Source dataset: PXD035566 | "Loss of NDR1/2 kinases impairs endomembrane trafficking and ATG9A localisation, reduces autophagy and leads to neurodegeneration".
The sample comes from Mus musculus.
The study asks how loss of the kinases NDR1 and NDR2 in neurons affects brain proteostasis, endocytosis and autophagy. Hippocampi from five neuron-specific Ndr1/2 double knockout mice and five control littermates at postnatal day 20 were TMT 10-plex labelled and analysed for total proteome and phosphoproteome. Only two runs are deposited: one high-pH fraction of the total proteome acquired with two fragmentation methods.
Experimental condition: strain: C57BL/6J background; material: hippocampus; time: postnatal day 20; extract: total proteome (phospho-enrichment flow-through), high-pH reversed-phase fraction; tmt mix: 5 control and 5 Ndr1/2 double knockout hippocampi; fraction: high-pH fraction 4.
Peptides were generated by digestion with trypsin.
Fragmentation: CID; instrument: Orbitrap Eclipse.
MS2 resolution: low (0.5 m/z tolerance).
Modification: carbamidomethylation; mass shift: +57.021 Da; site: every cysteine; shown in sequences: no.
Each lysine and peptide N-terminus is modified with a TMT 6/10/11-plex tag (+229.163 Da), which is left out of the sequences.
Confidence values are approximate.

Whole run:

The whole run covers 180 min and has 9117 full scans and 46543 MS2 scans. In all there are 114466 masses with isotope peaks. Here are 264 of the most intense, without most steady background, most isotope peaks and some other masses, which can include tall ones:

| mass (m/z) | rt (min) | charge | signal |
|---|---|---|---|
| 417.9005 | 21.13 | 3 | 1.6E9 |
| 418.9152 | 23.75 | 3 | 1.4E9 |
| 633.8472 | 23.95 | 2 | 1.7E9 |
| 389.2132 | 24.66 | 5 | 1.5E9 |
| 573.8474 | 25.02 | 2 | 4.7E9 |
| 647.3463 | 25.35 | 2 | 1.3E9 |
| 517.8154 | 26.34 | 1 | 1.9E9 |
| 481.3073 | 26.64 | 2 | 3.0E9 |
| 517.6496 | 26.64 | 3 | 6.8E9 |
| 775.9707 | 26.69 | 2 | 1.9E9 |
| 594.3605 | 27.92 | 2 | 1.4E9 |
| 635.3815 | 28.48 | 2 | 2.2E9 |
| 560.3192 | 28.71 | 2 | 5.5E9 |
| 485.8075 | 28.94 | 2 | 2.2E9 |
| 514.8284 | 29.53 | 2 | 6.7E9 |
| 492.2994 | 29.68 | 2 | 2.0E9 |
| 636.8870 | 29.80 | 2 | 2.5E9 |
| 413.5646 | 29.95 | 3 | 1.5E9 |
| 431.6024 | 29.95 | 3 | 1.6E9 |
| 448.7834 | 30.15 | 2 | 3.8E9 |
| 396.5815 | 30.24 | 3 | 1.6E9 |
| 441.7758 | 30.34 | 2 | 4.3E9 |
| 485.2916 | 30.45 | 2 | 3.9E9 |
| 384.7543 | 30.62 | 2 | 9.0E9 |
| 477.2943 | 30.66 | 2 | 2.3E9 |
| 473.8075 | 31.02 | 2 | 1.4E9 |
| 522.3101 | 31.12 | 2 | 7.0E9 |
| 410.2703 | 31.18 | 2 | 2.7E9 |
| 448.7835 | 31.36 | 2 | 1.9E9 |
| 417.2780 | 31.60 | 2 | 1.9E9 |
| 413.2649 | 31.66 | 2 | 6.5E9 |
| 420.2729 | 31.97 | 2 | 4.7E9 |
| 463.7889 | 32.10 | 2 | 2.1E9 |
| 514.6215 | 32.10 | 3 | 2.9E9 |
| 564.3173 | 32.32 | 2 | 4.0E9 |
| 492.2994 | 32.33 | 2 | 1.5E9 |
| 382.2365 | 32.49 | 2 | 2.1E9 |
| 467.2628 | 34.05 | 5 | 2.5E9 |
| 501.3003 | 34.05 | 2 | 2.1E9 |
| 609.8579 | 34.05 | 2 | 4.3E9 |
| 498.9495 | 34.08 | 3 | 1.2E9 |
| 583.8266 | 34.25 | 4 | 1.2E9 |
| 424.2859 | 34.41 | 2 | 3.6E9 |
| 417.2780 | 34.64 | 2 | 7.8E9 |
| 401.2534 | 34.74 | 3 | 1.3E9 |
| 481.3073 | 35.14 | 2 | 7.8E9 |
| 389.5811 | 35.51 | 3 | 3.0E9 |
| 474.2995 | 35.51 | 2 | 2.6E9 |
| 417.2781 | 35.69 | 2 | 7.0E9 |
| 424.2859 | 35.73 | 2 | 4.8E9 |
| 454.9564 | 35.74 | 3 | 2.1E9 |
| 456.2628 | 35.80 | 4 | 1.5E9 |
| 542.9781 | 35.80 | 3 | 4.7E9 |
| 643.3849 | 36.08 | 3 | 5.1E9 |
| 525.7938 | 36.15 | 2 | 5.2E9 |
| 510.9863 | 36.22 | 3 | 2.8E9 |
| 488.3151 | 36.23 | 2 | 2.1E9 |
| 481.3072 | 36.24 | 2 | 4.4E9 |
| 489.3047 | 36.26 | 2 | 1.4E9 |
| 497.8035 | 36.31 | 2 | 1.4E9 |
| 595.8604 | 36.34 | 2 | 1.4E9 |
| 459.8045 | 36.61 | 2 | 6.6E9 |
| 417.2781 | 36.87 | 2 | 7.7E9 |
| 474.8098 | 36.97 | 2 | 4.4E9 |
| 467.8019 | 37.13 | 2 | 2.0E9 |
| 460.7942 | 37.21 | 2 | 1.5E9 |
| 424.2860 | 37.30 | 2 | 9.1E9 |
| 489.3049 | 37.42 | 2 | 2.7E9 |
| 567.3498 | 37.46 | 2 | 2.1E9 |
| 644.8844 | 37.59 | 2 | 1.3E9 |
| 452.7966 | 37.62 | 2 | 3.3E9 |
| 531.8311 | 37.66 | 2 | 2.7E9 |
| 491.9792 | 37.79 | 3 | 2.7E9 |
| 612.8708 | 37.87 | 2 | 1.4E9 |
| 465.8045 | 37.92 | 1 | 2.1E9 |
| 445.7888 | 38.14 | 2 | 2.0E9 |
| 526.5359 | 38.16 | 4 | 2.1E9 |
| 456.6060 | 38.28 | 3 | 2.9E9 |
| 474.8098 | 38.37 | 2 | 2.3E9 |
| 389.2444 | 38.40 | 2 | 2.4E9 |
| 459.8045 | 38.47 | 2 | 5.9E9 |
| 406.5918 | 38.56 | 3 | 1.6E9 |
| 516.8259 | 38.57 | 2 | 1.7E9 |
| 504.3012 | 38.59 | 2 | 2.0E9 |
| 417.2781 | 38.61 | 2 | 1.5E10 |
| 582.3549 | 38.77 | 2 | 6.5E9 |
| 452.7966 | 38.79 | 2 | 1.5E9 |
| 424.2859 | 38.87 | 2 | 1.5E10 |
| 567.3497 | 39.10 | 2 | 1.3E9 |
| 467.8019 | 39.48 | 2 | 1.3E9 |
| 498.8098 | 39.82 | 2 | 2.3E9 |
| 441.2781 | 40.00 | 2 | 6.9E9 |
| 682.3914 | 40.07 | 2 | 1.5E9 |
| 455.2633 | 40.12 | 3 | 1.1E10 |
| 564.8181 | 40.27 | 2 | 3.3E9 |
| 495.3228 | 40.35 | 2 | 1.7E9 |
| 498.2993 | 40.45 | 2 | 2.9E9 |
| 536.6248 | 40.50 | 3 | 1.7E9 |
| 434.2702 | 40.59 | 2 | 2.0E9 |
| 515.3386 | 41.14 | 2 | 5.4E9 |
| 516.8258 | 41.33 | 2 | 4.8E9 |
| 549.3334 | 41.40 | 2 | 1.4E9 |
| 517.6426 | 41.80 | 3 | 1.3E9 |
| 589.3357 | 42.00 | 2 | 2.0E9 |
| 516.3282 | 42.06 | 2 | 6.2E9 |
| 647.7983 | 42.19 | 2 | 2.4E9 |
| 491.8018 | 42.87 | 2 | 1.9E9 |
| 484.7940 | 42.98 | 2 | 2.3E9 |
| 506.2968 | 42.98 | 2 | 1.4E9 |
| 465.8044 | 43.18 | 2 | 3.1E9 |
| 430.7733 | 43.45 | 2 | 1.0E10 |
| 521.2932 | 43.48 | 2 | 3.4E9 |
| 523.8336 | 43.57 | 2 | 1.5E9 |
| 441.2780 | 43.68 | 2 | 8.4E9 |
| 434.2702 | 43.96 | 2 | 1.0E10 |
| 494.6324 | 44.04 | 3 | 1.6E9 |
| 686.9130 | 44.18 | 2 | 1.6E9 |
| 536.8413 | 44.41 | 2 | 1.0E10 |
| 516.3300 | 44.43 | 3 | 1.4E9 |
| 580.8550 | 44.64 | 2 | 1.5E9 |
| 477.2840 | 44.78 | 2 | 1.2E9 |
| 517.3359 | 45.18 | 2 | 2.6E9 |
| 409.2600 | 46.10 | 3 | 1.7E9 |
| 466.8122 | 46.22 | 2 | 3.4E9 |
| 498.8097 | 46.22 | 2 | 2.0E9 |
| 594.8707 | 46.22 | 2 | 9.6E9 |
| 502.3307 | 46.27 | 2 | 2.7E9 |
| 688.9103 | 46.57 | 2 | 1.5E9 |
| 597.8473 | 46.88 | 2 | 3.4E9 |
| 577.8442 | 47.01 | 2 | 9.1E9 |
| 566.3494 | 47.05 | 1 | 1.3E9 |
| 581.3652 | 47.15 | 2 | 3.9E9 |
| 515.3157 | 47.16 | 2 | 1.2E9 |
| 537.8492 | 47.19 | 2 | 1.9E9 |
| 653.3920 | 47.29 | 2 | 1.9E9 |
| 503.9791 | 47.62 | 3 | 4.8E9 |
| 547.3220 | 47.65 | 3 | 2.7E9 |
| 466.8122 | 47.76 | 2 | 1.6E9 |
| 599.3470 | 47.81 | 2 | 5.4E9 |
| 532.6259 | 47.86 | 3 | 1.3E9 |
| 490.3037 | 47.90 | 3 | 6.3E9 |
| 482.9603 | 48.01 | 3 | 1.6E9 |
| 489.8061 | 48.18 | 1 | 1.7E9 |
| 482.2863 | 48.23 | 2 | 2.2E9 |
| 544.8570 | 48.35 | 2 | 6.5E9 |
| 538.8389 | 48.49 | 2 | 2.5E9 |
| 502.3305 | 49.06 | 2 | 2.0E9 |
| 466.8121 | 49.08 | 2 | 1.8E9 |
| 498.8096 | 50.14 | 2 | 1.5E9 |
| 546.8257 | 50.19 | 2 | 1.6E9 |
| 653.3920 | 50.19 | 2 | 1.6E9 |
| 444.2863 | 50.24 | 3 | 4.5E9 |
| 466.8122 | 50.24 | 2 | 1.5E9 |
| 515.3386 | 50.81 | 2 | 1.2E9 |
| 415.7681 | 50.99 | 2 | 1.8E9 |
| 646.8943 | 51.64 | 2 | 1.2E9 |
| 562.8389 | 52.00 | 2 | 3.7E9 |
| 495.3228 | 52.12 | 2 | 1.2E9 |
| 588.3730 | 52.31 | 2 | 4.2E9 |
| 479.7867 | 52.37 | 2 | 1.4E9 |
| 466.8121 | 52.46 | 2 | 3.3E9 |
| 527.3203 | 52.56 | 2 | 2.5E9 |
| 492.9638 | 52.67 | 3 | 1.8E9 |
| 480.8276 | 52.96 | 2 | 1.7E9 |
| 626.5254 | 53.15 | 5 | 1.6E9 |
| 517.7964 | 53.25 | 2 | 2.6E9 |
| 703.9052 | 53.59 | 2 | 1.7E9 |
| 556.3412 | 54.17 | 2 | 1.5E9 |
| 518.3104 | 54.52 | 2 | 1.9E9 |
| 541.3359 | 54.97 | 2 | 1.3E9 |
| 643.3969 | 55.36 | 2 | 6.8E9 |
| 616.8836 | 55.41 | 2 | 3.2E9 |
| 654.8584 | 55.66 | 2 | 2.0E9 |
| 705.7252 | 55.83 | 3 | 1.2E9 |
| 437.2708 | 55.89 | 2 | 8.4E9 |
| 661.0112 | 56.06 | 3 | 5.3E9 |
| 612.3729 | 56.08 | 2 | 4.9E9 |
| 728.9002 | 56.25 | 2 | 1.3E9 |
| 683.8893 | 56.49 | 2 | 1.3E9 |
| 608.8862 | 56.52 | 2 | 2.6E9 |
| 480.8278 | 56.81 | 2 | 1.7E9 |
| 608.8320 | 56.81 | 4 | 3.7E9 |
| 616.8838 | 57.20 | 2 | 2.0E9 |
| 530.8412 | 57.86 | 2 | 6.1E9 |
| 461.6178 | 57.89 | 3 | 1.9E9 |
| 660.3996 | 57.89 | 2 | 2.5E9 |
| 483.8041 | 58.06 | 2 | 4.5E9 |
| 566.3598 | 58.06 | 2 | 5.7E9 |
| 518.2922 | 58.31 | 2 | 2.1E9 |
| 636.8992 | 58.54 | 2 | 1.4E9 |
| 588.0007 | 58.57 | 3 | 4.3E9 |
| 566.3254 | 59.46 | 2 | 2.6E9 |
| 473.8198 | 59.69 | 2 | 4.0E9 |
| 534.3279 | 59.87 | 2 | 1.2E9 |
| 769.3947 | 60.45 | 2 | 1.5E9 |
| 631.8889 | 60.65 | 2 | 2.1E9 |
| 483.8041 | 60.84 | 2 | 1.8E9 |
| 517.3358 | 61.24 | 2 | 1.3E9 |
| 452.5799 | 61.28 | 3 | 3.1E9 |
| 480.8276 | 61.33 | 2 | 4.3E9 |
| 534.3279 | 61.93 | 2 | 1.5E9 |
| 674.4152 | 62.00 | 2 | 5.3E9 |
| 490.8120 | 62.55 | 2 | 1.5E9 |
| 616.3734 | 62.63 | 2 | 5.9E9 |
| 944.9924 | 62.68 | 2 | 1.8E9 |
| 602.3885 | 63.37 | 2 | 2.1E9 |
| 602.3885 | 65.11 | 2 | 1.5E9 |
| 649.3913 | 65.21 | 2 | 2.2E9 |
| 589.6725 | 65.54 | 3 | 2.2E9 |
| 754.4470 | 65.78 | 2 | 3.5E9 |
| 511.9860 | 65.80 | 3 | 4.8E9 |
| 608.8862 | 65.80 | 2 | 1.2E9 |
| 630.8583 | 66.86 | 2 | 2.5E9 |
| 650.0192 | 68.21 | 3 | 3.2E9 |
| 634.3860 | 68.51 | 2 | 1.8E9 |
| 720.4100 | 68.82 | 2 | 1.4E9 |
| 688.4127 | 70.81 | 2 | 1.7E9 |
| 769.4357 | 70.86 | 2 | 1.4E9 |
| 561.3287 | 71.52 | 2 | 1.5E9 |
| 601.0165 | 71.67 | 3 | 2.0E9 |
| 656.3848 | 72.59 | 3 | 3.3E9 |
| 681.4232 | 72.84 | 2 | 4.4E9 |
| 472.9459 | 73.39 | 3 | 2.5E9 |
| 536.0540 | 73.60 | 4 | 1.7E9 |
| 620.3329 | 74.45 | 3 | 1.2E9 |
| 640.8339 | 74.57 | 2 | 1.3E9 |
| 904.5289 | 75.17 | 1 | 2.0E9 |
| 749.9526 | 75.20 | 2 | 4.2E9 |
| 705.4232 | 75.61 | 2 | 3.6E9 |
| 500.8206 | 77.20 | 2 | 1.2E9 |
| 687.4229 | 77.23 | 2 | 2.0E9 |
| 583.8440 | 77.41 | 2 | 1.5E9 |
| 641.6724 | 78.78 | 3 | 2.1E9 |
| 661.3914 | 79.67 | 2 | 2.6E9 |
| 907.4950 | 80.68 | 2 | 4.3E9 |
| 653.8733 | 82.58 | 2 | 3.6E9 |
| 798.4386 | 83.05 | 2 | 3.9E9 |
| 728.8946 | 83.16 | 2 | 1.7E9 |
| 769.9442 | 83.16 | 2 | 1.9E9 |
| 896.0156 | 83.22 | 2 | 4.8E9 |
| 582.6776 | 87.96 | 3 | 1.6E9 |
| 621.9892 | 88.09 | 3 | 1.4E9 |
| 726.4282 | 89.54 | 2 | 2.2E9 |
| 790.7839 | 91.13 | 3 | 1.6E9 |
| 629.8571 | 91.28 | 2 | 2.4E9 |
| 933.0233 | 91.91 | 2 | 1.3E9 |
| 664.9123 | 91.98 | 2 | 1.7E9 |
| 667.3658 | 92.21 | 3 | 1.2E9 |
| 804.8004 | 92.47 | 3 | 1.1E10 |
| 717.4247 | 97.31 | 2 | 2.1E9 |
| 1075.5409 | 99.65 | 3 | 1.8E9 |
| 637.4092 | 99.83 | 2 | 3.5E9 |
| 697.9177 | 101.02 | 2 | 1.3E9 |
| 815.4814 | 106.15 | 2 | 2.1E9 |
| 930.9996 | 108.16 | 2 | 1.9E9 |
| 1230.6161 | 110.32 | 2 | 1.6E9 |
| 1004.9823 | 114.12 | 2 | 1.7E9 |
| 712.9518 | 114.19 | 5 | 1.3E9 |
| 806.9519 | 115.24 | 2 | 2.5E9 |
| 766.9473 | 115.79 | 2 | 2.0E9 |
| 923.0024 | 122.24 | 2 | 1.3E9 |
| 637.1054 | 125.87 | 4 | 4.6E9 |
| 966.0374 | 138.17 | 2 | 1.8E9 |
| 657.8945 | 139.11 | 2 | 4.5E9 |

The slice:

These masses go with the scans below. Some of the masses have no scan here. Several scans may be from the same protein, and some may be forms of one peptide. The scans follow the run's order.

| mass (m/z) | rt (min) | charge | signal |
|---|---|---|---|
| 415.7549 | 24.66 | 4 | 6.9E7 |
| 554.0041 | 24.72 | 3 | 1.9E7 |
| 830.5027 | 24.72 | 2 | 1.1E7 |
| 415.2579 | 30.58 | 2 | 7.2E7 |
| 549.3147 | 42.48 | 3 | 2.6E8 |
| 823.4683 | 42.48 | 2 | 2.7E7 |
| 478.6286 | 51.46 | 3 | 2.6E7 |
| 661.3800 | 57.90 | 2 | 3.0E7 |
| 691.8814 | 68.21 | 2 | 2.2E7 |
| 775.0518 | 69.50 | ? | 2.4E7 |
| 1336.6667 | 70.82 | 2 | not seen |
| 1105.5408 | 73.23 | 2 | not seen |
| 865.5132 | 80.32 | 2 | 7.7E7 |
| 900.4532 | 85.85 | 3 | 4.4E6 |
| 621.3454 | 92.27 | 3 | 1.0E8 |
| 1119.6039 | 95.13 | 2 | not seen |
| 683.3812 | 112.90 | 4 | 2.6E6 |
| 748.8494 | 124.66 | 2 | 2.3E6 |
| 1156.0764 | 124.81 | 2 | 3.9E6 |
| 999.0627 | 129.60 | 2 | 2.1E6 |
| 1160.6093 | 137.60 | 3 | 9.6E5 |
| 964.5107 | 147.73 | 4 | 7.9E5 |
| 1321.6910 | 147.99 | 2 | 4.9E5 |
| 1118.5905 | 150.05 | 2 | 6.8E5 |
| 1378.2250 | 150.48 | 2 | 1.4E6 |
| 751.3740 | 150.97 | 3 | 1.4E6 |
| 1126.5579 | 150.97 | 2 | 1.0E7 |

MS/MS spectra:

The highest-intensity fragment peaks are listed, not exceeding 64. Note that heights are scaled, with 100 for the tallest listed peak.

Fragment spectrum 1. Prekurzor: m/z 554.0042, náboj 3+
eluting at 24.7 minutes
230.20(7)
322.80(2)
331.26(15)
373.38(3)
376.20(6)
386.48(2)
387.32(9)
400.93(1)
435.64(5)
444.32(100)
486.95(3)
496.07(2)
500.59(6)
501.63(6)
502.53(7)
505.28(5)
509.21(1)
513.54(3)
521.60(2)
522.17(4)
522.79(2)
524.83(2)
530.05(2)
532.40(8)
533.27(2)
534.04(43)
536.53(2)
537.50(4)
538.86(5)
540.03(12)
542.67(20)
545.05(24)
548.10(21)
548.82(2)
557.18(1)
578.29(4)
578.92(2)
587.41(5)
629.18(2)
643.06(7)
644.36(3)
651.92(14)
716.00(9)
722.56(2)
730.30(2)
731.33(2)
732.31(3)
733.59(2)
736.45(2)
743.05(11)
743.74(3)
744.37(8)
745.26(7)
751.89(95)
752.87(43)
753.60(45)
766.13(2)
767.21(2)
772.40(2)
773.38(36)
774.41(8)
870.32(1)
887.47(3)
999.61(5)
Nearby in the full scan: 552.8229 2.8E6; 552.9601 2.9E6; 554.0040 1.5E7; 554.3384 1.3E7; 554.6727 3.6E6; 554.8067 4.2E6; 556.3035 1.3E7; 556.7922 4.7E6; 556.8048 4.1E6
Matched peaks: 376.20 [y1], 505.28 [y2], 331.26 [y3++], 887.47 [y5], 444.32 [y5++], 537.50 [y7++], 587.41 [b1], 773.38 [b3], 999.61 [b5], 578.29 [b6++], 643.06 [b7++], 387.32 [b3++ or y4-NH3++], 548.10 [prec-H2O+++], 774.41 [b3 M+1]
Candidate: KGEPEREK, probability 85%; else something unlisted, probability 15%

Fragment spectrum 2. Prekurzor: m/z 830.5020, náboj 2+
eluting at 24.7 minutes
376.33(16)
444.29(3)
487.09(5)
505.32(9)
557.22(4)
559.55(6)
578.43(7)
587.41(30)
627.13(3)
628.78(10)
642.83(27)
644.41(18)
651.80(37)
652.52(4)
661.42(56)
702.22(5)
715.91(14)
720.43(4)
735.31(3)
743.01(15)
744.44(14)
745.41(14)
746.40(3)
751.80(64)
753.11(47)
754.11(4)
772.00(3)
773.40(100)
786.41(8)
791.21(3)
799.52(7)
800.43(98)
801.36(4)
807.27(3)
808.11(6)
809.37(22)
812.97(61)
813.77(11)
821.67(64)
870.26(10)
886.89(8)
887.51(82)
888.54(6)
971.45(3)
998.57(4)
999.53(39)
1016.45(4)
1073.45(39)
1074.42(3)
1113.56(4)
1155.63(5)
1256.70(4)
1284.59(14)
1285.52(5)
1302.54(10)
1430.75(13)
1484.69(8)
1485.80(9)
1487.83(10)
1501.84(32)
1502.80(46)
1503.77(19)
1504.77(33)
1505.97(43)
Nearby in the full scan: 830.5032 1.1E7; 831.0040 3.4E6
Same neutral mass as scan 1, in a different charge state and at about the same time. Shared peaks include scan 1's b3, b5, b6++, b7++, y1, y2, y5 and y5++.
Matched peaks: 376.33 [y1], 505.32 [y2], 661.42 [y3], 887.51 [y5], 444.29 [y5++], 1016.45 [y6], 1073.45 [y7], 587.41 [b1], 644.41 [b2], 773.40 [b3], 999.53 [b5], 1155.63 [b6], 578.43 [b6++], 1284.59 [b7], 642.83 [b7++], 998.57 [y6-H2O], 745.41 [a3], 1256.70 [a7], 821.67 [prec-H2O++], 888.54 [y5 M+1], 1074.42 [y7 M+1], 1285.52 [b7 M+1]
Candidate: KGEPEREK, probability 90%

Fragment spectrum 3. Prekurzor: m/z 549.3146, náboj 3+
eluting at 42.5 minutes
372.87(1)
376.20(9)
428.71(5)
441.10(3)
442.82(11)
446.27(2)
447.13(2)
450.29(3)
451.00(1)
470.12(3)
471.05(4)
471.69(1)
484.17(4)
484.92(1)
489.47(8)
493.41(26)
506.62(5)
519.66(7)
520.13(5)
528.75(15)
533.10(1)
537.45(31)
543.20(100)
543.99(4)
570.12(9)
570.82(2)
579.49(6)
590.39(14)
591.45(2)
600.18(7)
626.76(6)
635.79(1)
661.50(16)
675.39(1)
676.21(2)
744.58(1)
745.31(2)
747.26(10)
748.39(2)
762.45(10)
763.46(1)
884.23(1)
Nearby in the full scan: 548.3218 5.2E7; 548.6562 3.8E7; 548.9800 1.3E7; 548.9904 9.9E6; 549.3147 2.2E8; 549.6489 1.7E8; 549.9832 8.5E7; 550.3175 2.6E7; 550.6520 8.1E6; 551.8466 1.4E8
Matched peaks: 376.20 [y1], 489.47 [y2], 590.39 [y3], 661.50 [y4], 762.45 [y5], 450.29 [y6++], 747.26 [b5], 442.82 [b6++], 493.41 [b7++], 528.75 [b8++], 579.49 [b9++], 570.12 [b9-H2O++], 543.20 [prec-H2O+++], 748.39 [b5 M+1], 763.46 [y5 M+1]
Candidate: EYPGAHTATIK, probability 99%
Protein: Glutamate receptor 2 (Gria2, P23819)

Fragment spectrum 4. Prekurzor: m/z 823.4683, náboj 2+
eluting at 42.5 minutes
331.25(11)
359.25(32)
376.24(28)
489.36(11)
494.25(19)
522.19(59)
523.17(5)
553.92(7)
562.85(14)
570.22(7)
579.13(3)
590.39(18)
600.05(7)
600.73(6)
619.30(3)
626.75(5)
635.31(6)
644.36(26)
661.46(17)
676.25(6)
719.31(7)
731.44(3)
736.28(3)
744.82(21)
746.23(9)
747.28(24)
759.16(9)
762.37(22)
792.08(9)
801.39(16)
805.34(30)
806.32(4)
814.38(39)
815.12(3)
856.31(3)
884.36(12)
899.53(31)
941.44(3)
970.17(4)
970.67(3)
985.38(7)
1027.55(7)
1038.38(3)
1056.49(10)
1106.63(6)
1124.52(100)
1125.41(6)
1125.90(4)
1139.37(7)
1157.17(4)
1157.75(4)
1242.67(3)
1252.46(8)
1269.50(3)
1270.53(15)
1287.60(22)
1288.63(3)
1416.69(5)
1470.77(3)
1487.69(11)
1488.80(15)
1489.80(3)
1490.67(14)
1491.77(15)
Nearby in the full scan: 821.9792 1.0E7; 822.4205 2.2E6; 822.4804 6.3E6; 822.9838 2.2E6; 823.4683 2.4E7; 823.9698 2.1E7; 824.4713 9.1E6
The same neutral mass as scan 3, in a different charge state and at about the same time. Recurring here: scan 3's b5, y1, y2, y3, y4 and y5.
Matched peaks: 376.24 [y1], 489.36 [y2], 590.39 [y3], 661.46 [y4], 762.37 [y5], 899.53 [y6], 970.67 [y7], 1027.55 [y8], 1124.52 [y9], 562.85 [y9++], 1287.60 [y10], 359.25 [b1], 522.19 [b2], 619.30 [b3], 676.25 [b4], 747.28 [b5], 884.36 [b6], 985.38 [b7], 1056.49 [b8], 1270.53 [b10], 1106.63 [y9-H2O], 1269.50 [y10-H2O], 1038.38 [b8-H2O], 1139.37 [b9-H2O], 1252.46 [b10-H2O], 331.25 [a1], 494.25 [a2], 719.31 [a5], 856.31 [a6], 1242.67 [a10], 644.36 [y4-NH3 or y10++], 814.38 [prec-H2O++], 523.17 [b2 M+1], 1125.41 [y9 M+1], 1288.63 [y10 M+1]
Candidate: EYPGAHTATIK, probability 99%
Protein: Glutamate receptor 2 (Gria2, P23819)

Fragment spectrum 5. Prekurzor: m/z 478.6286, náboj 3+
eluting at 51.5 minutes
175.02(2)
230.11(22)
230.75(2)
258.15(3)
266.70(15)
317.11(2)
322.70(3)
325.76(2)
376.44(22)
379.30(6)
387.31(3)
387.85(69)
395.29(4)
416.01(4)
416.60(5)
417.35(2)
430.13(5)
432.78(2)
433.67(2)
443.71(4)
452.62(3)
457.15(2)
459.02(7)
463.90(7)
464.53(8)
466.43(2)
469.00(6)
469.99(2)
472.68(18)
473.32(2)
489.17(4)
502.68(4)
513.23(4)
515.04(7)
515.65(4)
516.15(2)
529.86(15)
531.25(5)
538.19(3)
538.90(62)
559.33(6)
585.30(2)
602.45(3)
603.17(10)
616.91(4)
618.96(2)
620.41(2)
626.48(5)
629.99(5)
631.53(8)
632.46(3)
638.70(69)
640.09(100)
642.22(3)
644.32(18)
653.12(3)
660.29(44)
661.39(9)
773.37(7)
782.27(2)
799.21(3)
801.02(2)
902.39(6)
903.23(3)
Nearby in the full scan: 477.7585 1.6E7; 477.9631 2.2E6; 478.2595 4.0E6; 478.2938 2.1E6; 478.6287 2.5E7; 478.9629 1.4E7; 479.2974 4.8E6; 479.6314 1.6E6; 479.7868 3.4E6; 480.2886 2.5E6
Matched peaks: 266.70 [y2++], 661.39 [y3], 387.85 [y4++], 502.68 [y6++], 559.33 [y7++], 317.11 [b1], 430.13 [b2], 531.25 [b3], 660.29 [b4], 773.37 [b5], 902.39 [b6], 529.86 [b7++], 644.32 [y3-NH3], 513.23 [b3-H2O], 472.68 [prec-H2O+++], 903.23 [b6 M+1]
Candidate: SLTEIERK, probability 99%
Protein: Huntingtin-interacting protein 1 (Hip1, Q8VD75)

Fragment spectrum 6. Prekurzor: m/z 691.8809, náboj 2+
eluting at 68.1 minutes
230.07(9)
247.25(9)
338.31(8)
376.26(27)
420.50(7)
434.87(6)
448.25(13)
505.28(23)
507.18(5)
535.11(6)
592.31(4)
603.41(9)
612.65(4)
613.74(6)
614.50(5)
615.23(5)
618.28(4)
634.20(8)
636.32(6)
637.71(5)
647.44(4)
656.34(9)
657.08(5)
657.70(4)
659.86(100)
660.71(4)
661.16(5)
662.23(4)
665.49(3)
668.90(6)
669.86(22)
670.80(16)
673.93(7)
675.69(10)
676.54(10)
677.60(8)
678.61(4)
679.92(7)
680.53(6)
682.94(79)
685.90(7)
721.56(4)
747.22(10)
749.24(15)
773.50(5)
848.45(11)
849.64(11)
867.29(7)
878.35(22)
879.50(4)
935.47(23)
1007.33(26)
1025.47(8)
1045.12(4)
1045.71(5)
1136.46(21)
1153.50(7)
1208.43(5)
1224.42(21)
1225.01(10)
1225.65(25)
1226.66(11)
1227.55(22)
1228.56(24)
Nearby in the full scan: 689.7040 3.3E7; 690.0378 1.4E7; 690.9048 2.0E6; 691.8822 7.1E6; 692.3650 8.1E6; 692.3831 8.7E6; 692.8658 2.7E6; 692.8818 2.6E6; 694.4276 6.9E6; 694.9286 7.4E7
Matched peaks: 376.26 [y1], 505.28 [y2], 634.20 [y3], 848.45 [y5], 935.47 [y6], 448.25 [b1], 535.11 [b2], 636.32 [b3], 749.24 [b4], 878.35 [b5], 1007.33 [b6], 618.28 [b3-H2O], 507.18 [a2], 682.94 [prec-H2O++], 879.50 [b5 M+1]
Candidate: W(diox)STLEEK, probability 90%
Protein: Glutamate receptor 2 (Gria2, P23819)

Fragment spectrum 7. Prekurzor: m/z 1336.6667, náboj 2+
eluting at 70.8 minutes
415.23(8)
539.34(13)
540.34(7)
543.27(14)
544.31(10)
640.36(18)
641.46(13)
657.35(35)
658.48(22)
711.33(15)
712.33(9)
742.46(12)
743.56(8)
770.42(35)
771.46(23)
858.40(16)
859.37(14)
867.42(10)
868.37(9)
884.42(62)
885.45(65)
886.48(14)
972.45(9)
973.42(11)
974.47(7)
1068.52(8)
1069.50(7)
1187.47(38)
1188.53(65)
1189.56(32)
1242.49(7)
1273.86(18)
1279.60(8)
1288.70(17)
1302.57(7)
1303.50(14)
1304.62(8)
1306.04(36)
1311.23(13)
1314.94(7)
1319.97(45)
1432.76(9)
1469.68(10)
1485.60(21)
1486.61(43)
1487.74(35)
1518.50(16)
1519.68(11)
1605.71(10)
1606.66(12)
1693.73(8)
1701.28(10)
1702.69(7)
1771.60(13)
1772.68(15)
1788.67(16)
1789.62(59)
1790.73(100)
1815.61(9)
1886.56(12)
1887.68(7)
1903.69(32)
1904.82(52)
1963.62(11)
Matched peaks: 539.34 [y2], 640.36 [y3], 711.33 [y4], 858.40 [y5], 972.45 [y6], 1187.47 [y8], 1302.57 [y9], 1788.67 [y14], 415.23 [b2], 543.27 [b3], 657.35 [b4], 770.42 [b5], 884.42 [b6], 1068.52 [b8], 1242.49 [b10], 1485.60 [b12], 867.42 [b6-NH3], 742.46 [a5], 712.33 [y4 M+1], 1069.50 [b8 M+1]
Candidate: NAQNINPSSSQN(deam)SQNFATYK, probability 90%
Protein: Glutamate receptor 2 (Gria2, P23819)

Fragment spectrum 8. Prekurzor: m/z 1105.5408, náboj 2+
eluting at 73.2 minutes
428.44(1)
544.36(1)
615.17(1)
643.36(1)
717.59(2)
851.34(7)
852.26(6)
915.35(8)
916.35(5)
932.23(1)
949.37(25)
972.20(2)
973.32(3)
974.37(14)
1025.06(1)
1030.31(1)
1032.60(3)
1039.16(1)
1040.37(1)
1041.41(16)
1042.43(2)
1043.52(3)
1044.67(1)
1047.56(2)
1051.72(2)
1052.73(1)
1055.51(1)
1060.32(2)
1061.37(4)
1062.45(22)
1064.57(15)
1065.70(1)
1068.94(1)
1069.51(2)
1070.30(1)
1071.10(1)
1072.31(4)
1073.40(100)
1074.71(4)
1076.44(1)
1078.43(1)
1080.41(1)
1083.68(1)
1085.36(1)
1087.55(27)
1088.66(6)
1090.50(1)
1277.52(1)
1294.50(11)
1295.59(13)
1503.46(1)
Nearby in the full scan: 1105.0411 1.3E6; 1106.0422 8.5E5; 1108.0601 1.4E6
Matched peaks: 915.35 [y9], 1294.50 [b10], 1074.71 [b8-H2O], 1064.57 [a8], 916.35 [y9 M+1]
Candidate: INSVSSQFSDGPM(ox)PSPSAR as its M+1 isotope, probability 50%; else PEEGEGSPGTGGVQCYK, probability 10%; else something unlisted, probability 40%
Protein: Receptor-type tyrosine-protein phosphatase N2 (Ptprn2, P80560), if the peptide is right

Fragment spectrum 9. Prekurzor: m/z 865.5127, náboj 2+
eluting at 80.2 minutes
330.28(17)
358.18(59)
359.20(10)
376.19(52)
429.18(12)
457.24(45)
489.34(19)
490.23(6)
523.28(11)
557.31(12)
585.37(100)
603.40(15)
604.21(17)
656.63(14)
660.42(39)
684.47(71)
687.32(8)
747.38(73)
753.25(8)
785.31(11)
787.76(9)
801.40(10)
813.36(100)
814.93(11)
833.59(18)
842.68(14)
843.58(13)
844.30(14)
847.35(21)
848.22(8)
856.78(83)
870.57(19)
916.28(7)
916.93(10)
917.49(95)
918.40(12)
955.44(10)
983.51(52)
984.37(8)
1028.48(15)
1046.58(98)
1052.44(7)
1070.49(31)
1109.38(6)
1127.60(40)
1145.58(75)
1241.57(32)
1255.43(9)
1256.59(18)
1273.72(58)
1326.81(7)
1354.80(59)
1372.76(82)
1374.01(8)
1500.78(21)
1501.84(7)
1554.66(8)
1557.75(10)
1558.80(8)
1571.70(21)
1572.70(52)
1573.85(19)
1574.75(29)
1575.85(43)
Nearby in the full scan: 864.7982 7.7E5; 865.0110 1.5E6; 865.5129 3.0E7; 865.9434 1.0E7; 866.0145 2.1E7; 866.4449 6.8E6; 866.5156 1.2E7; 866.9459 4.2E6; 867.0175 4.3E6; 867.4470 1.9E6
Matched peaks: 376.19 [y1], 489.34 [y2], 603.40 [y3], 660.42 [y4], 747.38 [y5], 917.49 [y7], 1046.58 [y8], 1145.58 [y9], 1273.72 [y10], 1372.76 [y11], 687.32 [y11++], 358.18 [b1], 457.24 [b2], 684.47 [b4], 813.36 [b5], 870.57 [b6], 983.51 [b7], 1070.49 [b8], 1127.60 [b9], 1241.57 [b10], 1354.80 [b11], 1028.48 [y8-H2O], 1256.59 [y10-NH3], 1052.44 [b8-H2O], 330.28 [a1], 429.18 [a2], 557.31 [a3], 1326.81 [a11], 585.37 [b3 or y3-H2O], 856.78 [prec-H2O++], 490.23 [y2 M+1], 918.40 [y7 M+1], 984.37 [b7 M+1]
Candidate: QVQVEGLSGNIK, probability 99%
Protein: Glutamate receptor 2 (Gria2, P23819)

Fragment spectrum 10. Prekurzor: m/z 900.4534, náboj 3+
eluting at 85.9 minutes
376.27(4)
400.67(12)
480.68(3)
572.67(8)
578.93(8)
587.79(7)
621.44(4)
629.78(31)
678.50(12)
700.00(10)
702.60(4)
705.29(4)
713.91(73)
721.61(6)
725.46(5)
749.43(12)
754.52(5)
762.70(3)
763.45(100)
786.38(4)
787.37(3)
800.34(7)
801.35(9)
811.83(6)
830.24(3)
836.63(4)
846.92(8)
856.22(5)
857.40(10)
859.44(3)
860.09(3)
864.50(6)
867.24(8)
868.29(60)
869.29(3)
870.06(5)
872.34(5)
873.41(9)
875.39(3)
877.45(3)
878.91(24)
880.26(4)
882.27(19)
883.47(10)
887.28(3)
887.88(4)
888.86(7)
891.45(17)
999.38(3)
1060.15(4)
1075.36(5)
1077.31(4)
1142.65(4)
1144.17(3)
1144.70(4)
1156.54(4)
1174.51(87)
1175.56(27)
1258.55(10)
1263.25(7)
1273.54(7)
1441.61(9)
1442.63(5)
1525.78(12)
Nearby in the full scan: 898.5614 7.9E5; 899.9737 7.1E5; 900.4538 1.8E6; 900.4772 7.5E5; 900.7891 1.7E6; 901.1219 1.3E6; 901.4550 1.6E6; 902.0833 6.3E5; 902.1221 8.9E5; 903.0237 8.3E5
Matched peaks: 830.24 [y7], 887.28 [y8], 1174.51 [y10], 587.79 [y10++], 1273.54 [y11], 1441.61 [y13], 800.34 [b6], 400.67 [b6++], 480.68 [b7++], 1258.55 [b10], 629.78 [b10++], 678.50 [b11++], 713.91 [b12++], 1525.78 [b13], 763.45 [b13++], 811.83 [b14++], 1263.25 [b22++], 1156.54 [y10-H2O], 1175.56 [y10 M+1], 1442.63 [y13 M+1]
Candidate: RGNAGDCLANPAVPW(kyn)GQGVEIER, probability 75%; else something unlisted, probability 25%
Protein: Glutamate receptor 2 (Gria2, P23819), if the peptide is right

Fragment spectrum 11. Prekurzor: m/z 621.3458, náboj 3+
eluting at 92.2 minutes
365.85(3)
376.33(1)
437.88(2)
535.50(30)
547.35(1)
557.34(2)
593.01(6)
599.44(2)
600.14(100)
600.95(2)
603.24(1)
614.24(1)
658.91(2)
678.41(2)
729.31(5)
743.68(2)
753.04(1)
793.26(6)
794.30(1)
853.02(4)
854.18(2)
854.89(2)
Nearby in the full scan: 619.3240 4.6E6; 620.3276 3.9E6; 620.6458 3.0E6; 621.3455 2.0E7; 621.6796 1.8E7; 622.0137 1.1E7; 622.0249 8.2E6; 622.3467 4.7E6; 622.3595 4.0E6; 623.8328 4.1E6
Matched peaks: 365.85 [y4++], 535.50 [y7++], 593.01 [y8++], 743.68 [y10++], 793.26 [b4], 794.30 [b4 M+1]
Candidate: M(ox)WDDLPEVVRK, probability 90%
Protein: D-beta-hydroxybutyrate dehydrogenase, mitochondrial (Bdh1, Q80XN0)

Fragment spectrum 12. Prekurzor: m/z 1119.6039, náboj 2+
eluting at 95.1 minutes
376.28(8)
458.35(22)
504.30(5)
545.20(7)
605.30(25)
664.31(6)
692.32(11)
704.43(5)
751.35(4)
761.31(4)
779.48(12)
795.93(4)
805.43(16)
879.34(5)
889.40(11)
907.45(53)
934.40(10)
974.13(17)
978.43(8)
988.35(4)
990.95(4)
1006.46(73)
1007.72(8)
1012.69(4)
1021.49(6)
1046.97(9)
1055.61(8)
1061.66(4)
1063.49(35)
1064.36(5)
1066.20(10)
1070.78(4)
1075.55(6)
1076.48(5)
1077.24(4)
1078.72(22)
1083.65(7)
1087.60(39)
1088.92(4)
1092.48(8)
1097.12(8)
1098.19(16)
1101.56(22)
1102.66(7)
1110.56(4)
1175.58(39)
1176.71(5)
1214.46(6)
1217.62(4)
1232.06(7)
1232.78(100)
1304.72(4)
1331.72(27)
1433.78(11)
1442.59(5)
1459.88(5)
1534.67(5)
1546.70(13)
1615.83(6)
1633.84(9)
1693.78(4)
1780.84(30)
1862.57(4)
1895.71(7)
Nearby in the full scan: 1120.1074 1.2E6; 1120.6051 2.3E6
Matched peaks: 376.28 [y1], 504.30 [y2], 605.30 [y3], 704.43 [y4], 805.43 [y5], 934.40 [y6], 1021.49 [y7], 1078.72 [y8], 1175.58 [y9], 1232.78 [y10], 1331.72 [y11], 1459.88 [y12], 1546.70 [y13], 1693.78 [y14], 1780.84 [y15], 1895.71 [y16], 458.35 [b2], 545.20 [b3], 692.32 [b4], 779.48 [b5], 907.45 [b6], 1006.46 [b7], 1063.49 [b8], 1217.62 [b10], 1304.72 [b11], 1433.78 [b12], 1534.67 [b13], 1633.84 [b14], 1214.46 [y10-H2O], 1442.59 [y12-NH3], 761.31 [b5-H2O], 889.40 [b6-H2O], 988.35 [b7-H2O], 1615.83 [b14-H2O], 664.31 [a4], 751.35 [a5], 879.34 [a6], 978.43 [a7], 1110.56 [prec-H2O++], 1064.36 [b8 M+1], 1176.71 [y9 M+1]
Candidate: LDSFSQVGPGSETVTQK, probability 99%
Protein: Zinc finger protein 638 (Znf638, Q61464)

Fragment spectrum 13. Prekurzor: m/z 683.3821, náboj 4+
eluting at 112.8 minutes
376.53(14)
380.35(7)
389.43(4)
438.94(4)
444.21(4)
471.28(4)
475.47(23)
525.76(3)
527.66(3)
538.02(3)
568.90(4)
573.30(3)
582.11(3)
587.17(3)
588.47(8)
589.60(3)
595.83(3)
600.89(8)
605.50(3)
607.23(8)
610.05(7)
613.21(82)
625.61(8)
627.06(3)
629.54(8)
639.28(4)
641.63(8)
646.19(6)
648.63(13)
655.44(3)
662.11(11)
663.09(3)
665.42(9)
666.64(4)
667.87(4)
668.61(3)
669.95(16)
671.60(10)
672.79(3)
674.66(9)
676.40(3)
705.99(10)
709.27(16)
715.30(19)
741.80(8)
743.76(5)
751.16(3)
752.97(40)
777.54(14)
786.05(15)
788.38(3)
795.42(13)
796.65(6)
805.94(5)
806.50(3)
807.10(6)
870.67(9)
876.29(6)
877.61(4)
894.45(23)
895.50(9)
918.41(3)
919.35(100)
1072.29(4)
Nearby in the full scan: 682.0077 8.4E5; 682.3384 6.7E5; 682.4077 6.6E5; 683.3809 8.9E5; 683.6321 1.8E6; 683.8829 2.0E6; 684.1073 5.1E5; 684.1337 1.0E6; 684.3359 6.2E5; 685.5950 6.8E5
Matched peaks: 376.53 [y1], 475.47 [y2], 588.47 [y3], 641.63 [y9++], 705.99 [y10++], 870.67 [y13++], 919.35 [y14++], 613.21 [y14+++], 444.21 [b2], 795.42 [b5], 894.45 [b6], 648.63 [b15+++], 715.30 [b17+++], 752.97 [b18+++], 786.05 [b19+++], 676.40 [b4-H2O], 777.54 [b5-H2O], 589.60 [y3 M+1], 895.50 [b6 M+1]
Candidate: TLYSTVPEEAEHRAESLLVK, probability 99%
Protein: Dedicator of cytokinesis protein 10 (Dock10, Q8BZN6)

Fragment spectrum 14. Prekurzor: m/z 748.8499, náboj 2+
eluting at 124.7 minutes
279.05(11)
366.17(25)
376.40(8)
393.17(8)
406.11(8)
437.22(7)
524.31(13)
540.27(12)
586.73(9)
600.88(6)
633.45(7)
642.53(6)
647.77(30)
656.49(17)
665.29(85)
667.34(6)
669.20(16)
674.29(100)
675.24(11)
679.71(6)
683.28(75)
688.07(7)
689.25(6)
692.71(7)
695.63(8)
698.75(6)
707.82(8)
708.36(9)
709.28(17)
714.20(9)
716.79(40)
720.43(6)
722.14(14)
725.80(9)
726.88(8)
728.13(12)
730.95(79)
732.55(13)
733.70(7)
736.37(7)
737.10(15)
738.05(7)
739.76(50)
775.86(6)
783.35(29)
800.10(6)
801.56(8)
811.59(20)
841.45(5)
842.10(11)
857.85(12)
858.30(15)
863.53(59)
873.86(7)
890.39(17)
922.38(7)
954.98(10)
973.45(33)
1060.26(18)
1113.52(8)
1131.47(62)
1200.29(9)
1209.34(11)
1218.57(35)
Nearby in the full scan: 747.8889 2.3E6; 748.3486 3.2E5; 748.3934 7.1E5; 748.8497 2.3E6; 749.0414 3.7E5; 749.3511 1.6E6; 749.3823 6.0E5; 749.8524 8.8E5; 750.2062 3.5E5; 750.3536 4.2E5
Matched peaks: 279.05 [y2], 366.17 [y3], 437.22 [y4], 524.31 [y5], 714.20 [y6], 393.17 [b1], 540.27 [b2], 669.20 [b3], 783.35 [b4], 973.45 [b5], 1131.47 [b7], 1218.57 [b8], 1113.52 [b7-H2O], 739.76 [prec-H2O++]
Candidate: YFENW(kyn)SASM(ox)I, probability 90%
Protein: Cytochrome c oxidase subunit 2 (Mtco2, P00405)

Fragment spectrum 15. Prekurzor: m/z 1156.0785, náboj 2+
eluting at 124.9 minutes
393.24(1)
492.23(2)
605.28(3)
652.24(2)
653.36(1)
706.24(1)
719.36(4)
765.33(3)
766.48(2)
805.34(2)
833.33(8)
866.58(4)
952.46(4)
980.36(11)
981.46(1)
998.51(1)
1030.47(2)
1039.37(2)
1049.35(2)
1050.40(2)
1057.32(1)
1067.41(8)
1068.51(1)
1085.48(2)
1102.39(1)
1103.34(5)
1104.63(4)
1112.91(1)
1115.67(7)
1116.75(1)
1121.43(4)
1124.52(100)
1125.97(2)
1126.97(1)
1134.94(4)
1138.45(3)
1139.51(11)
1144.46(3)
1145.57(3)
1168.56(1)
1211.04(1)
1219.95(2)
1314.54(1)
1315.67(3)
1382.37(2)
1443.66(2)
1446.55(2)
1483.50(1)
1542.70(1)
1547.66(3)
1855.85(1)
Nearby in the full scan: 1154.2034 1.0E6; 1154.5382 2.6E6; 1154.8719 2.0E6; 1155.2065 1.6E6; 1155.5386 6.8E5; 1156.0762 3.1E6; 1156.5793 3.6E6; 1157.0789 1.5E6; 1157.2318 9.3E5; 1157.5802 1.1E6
Matched peaks: 765.33 [b5], 866.58 [b6], 1144.46 [b8], 605.28 [y5-H2O], 980.36 [y8-NH3], 766.48 [b5 M+1], 981.46 [y8-NH3 M+1], 1145.57 [b8 M+1]
Candidate: YTSALTYDAVQVM(ox)TEAFR, probability 90%
Protein: Glutamate receptor 2 (Gria2, P23819)

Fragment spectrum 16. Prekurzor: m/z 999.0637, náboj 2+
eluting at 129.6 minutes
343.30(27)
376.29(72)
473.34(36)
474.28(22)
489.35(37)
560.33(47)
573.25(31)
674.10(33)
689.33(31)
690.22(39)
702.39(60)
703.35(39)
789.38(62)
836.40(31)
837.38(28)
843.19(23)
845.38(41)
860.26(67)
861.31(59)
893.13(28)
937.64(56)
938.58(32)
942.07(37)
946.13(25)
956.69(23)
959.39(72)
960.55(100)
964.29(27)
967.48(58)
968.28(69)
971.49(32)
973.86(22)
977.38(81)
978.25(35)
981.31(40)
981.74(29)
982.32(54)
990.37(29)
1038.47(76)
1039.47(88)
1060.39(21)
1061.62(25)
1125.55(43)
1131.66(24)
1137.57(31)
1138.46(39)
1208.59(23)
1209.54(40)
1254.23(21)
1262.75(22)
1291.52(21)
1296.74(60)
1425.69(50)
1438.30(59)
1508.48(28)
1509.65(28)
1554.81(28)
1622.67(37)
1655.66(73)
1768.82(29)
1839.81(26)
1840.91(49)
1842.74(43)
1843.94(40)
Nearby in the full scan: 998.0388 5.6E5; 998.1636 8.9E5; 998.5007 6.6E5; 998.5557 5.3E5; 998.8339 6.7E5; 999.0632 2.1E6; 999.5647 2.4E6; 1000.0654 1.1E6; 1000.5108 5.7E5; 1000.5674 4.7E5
Matched peaks: 376.29 [y1], 489.35 [y2], 560.33 [y3], 689.33 [y4], 836.40 [y5], 937.64 [y6], 1038.47 [y7], 1137.57 [y8], 1208.59 [y9], 343.30 [b1], 573.25 [b3], 702.39 [b4], 789.38 [b5], 860.26 [b6], 959.39 [b7], 1060.39 [b8], 1508.48 [b12], 938.58 [y6 M+1], 1509.65 [b12 M+1]
Candidate: ITEESAVTTFEALK, probability 99%
Protein: E3 ubiquitin-protein ligase Rnf220 (Rnf220, Q6PDX6)

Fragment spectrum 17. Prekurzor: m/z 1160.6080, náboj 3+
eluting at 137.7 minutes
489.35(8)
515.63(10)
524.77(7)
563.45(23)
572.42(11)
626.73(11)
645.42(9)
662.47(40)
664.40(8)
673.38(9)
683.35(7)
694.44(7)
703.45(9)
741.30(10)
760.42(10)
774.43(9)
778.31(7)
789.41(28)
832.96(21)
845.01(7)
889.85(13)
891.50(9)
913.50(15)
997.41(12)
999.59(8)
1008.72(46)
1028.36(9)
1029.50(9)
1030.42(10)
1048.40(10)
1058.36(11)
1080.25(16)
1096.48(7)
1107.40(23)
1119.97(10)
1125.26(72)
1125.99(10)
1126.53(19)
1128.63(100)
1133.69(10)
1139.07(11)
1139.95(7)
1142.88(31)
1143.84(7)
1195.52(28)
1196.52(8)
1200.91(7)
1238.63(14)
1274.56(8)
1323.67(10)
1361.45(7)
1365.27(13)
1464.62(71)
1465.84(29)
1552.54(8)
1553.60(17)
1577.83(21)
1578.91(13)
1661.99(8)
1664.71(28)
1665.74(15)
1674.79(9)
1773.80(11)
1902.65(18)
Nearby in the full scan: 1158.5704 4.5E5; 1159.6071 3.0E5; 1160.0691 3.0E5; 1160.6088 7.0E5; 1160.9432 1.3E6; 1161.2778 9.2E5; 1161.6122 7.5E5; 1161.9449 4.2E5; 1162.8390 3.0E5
Matched peaks: 645.42 [y3], 1323.67 [y9], 662.47 [y9++], 1664.71 [y12], 832.96 [y12++], 889.85 [y13++], 673.38 [b4], 1048.40 [b8], 524.77 [b8++], 1274.56 [b10], 694.44 [b11++], 1107.40 [b19++], 1030.42 [b8-H2O], 778.31 [b13-H2O++], 1133.69 [a9], 760.42 [y4 or b5], 997.41 [y15++ or y25-H2O+++], 1665.74 [y12 M+1]
Candidate: DQSLSSNSILLVSELPEDGFTEEDIRK, probability 90%
Protein: Zinc finger protein 638 (Znf638, Q61464)

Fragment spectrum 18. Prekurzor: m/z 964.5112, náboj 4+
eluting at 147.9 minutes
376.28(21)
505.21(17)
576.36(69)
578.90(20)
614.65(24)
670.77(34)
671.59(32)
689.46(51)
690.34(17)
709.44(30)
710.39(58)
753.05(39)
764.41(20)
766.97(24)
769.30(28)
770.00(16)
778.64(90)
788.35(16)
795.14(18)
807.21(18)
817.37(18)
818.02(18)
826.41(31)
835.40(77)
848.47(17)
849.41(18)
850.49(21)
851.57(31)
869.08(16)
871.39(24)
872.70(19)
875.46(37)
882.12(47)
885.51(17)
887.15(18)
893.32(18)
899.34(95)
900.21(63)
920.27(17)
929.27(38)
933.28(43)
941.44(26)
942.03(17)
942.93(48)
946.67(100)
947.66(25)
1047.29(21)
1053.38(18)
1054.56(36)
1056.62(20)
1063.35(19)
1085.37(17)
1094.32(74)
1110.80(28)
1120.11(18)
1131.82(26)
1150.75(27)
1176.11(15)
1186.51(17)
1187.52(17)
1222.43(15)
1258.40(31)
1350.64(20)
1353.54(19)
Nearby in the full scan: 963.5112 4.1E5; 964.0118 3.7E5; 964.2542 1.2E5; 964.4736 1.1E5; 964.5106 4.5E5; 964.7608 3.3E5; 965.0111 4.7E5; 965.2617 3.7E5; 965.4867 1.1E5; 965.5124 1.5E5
Matched peaks: 376.28 [y1], 576.36 [y3], 689.46 [y4], 826.41 [y5], 941.44 [y6], 1186.51 [y9], 709.44 [y11++], 753.05 [y12++], 1094.32 [y18++], 1150.75 [y19++], 1258.40 [y21++], 1350.64 [y23++], 578.90 [b8++], 670.77 [b10++], 778.64 [b12++], 835.40 [b13++], 1063.35 [b17++], 1176.11 [b19++], 1131.82 [b29+++], 899.34 [b6 or b14++], 690.34 [y4 M+1]
Candidate: AAEREIQEALSQLEEPTLISCAGSTDHLLSK, probability 99%
Protein: Huntingtin-interacting protein 1 (Hip1, Q8VD75)

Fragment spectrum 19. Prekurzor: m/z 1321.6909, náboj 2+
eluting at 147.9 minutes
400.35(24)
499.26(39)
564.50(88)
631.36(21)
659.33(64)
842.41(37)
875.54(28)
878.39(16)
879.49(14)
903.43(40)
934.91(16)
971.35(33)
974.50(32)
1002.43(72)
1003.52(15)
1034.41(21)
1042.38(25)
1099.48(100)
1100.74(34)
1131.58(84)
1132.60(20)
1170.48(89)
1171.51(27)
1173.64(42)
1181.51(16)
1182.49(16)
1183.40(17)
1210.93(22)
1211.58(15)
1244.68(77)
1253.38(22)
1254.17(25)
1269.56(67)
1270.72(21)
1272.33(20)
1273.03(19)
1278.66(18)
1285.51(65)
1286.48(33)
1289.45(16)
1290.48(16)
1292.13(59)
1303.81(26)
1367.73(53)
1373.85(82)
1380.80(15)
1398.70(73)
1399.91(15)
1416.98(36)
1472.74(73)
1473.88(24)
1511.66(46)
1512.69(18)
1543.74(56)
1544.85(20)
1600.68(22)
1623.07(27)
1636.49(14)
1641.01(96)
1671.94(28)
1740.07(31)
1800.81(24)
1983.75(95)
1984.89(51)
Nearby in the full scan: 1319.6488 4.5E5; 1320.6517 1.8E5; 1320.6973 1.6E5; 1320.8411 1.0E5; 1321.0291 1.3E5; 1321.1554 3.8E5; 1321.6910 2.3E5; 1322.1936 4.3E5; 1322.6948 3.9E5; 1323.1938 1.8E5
Matched peaks: 842.41 [y5], 971.35 [y6], 1042.38 [y7], 1099.48 [y8], 1170.48 [y9], 1269.56 [y10], 1398.70 [y11], 1511.66 [y12], 1983.75 [y16], 400.35 [b2], 499.26 [b3], 659.33 [b4], 903.43 [b6], 1002.43 [b7], 1131.58 [b8], 1244.68 [b9], 1472.74 [b11], 1543.74 [b12], 1600.68 [b13], 1671.94 [b14], 1800.81 [b15], 934.91 [y15-H2O++], 631.36 [a4], 875.54 [a6], 974.50 [a7], 1003.52 [b7 M+1], 1132.60 [b8 M+1], 1171.51 [y9 M+1], 1270.72 [y10 M+1], 1473.88 [b11 M+1], 1512.69 [y12 M+1], 1544.85 [b12 M+1], 1984.89 [y16 M+1]
Candidate: GIVCPFVEIEVAGAEYDSTK, probability 99%
Protein: 1-phosphatidylinositol 4,5-bisphosphate phosphodiesterase gamma-1 (Plcg1, Q62077)

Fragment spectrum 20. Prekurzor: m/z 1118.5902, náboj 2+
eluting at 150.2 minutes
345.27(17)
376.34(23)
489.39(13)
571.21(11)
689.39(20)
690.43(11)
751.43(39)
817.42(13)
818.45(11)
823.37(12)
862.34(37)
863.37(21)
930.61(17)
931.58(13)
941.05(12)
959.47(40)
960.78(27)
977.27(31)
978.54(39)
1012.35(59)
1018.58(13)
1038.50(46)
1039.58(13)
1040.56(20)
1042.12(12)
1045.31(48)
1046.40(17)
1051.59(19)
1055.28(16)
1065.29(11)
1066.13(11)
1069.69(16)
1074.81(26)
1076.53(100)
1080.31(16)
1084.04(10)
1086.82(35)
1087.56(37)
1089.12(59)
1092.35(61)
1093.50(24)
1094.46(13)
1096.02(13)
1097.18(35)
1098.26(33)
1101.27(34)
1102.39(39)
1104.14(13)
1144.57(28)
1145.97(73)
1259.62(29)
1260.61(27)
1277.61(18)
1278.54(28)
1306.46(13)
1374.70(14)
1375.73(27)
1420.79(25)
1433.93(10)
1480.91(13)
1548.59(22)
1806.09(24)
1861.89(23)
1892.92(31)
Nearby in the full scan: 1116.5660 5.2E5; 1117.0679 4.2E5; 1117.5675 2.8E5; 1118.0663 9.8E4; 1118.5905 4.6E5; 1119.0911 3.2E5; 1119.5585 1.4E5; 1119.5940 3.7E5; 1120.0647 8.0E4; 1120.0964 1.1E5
Matched peaks: 376.34 [y1], 489.39 [y2], 689.39 [y4], 817.42 [y5], 930.61 [y6], 1144.57 [y8], 1259.62 [y9], 1374.70 [y10], 862.34 [b6], 977.27 [b7], 1092.35 [b8], 1306.46 [b10], 690.43 [y4 M+1], 863.37 [b6 M+1], 931.58 [y6 M+1], 1093.50 [b8 M+1], 1260.61 [y9 M+1]
Candidate: DSPSMDDDTLLQSLLK, probability 99%
Protein: Receptor-type tyrosine-protein phosphatase N2 (Ptprn2, P80560)

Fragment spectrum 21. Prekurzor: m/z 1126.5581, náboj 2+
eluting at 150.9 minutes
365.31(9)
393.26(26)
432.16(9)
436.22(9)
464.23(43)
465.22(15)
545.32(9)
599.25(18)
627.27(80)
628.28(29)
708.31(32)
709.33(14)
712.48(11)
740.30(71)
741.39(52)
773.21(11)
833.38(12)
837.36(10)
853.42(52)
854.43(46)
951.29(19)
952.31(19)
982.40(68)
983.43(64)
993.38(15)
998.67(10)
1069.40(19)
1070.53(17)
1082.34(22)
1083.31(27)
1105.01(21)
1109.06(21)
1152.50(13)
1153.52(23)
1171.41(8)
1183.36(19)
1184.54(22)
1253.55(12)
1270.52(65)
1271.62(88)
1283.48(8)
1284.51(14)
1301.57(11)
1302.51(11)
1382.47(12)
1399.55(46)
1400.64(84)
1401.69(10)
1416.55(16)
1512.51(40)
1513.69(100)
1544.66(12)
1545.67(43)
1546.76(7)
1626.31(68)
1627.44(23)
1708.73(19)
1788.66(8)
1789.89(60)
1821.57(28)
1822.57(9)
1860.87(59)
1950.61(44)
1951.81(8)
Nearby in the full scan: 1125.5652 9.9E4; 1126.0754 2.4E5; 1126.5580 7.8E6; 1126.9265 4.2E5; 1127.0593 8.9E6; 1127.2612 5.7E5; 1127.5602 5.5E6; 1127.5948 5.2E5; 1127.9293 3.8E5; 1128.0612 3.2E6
Matched peaks: 432.16 [y3], 545.32 [y4], 708.31 [y5], 837.36 [y6], 951.29 [y7], 1082.34 [y8], 1183.36 [y9], 1270.52 [y10], 1399.55 [y11], 1512.51 [y12], 1788.66 [y14], 393.26 [b1], 464.23 [b2], 627.27 [b3], 740.30 [b4], 853.42 [b5], 982.40 [b6], 1069.40 [b7], 1301.57 [b9], 1544.66 [b11], 1253.55 [y10-NH3], 1382.47 [y11-NH3], 1152.50 [b8-H2O], 1283.48 [b9-H2O], 365.31 [a1], 436.22 [a2], 599.25 [a3], 465.22 [b2 M+1], 628.28 [b3 M+1], 709.33 [y5 M+1]
Candidate: YAYLLESTMNEYIEQR, probability 99%
Protein: Glutamate receptor 2 (Gria2, P23819) (or a close relative)

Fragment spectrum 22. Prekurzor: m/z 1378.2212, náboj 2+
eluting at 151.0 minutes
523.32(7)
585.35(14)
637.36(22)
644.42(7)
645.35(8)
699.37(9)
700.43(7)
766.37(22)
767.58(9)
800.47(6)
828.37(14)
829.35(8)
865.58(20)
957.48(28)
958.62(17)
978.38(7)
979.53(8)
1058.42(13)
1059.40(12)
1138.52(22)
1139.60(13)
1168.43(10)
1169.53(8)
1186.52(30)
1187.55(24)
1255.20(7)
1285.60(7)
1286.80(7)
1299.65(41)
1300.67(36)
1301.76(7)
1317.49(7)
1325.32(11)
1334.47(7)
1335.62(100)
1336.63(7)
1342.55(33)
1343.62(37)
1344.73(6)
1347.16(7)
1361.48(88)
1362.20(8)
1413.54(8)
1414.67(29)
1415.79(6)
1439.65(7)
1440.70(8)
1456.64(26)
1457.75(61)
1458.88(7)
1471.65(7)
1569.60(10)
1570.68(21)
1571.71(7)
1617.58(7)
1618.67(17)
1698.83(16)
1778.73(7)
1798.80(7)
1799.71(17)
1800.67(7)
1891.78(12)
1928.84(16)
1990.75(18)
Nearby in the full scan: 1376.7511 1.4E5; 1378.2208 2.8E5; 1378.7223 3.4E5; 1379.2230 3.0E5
Matched peaks: 523.32 [y2], 637.36 [y3], 766.37 [y4], 865.58 [y5], 978.38 [y6], 1138.52 [y7], 1285.60 [y8], 1342.55 [y9], 1456.64 [y10], 1798.80 [y13], 585.35 [b3], 699.37 [b4], 828.37 [b5], 957.48 [b6], 1058.42 [b7], 1186.52 [b8], 1299.65 [b9], 1413.54 [b10], 1439.65 [y10-NH3], 1168.43 [b8-H2O], 800.47 [a5], 829.35 [b5 M+1], 958.62 [b6 M+1], 1139.60 [y7 M+1], 1187.55 [b8 M+1], 1286.80 [y8 M+1], 1300.67 [b9 M+1], 1440.70 [y10-NH3 M+1]
Candidate: LLENEETQINGFCIVENFK, probability 99%
Protein: Retinaldehyde-binding protein 1 (Rlbp1, Q9Z275)

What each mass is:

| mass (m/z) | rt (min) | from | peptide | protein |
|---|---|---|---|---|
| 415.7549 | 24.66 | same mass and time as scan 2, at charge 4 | KGEPEREK | - |
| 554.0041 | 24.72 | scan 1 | KGEPEREK | - |
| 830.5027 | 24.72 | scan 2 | KGEPEREK | - |
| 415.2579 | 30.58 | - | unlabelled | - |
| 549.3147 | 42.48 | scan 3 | EYPGAHTATIK | Gria2 |
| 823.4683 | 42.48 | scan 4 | EYPGAHTATIK | Gria2 |
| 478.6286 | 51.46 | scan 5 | SLTEIERK | Hip1 |
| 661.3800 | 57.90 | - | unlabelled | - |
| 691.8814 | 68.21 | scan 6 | W(diox)STLEEK | Gria2 |
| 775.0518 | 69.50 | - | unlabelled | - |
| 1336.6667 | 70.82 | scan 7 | NAQNINPSSSQN(deam)SQNFATYK | Gria2 |
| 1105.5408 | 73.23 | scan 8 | INSVSSQFSDGPM(ox)PSPSAR as its M+1 isotope (uncertain) | Ptprn2, if the peptide is right |
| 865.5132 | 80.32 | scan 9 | QVQVEGLSGNIK | Gria2 |
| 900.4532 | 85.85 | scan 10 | RGNAGDCLANPAVPW(kyn)GQGVEIER (uncertain) | Gria2, if the peptide is right |
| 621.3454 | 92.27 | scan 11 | M(ox)WDDLPEVVRK | Bdh1 |
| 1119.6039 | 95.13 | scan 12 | LDSFSQVGPGSETVTQK | Znf638 |
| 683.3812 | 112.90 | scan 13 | TLYSTVPEEAEHRAESLLVK | Dock10 |
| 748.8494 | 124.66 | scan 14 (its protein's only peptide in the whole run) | YFENW(kyn)SASM(ox)I | Mtco2 (rests on one peptide) |
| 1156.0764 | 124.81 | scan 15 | YTSALTYDAVQVM(ox)TEAFR | Gria2 |
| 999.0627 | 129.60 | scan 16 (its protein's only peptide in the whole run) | ITEESAVTTFEALK | Rnf220 (rests on one peptide) |
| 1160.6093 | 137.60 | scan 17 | DQSLSSNSILLVSELPEDGFTEEDIRK | Znf638 |
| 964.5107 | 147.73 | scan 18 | AAEREIQEALSQLEEPTLISCAGSTDHLLSK | Hip1 |
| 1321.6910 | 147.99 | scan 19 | GIVCPFVEIEVAGAEYDSTK | Plcg1 |
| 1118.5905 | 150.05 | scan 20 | DSPSMDDDTLLQSLLK | Ptprn2 |
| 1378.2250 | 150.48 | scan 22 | LLENEETQINGFCIVENFK | Rlbp1 |
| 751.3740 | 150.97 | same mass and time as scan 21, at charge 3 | YAYLLESTMNEYIEQR | Gria2 (or a close relative) |
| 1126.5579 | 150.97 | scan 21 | YAYLLESTMNEYIEQR | Gria2 (or a close relative) |

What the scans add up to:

- Scans 3, 4, 6, 7, 9, 15 and 21: 6 peptides of Glutamate receptor 2 (Gria2, P23819). These scans cover residues 277-312, 350-361, 721-736 and 851-870 of its 883 residues. 1 of the peptides could also come from a close relative. Scan 10 may belong here too.
- Scans 5 and 18: 2 peptides of Huntingtin-interacting protein 1 (Hip1, Q8VD75). These scans cover residues 453-460 and 622-652 of its 1029 residues.
- Scans 12 and 17: 2 peptides of Zinc finger protein 638 (Znf638, Q61464). These scans cover residues 669-695 and 1805-1821 of its 1960 residues.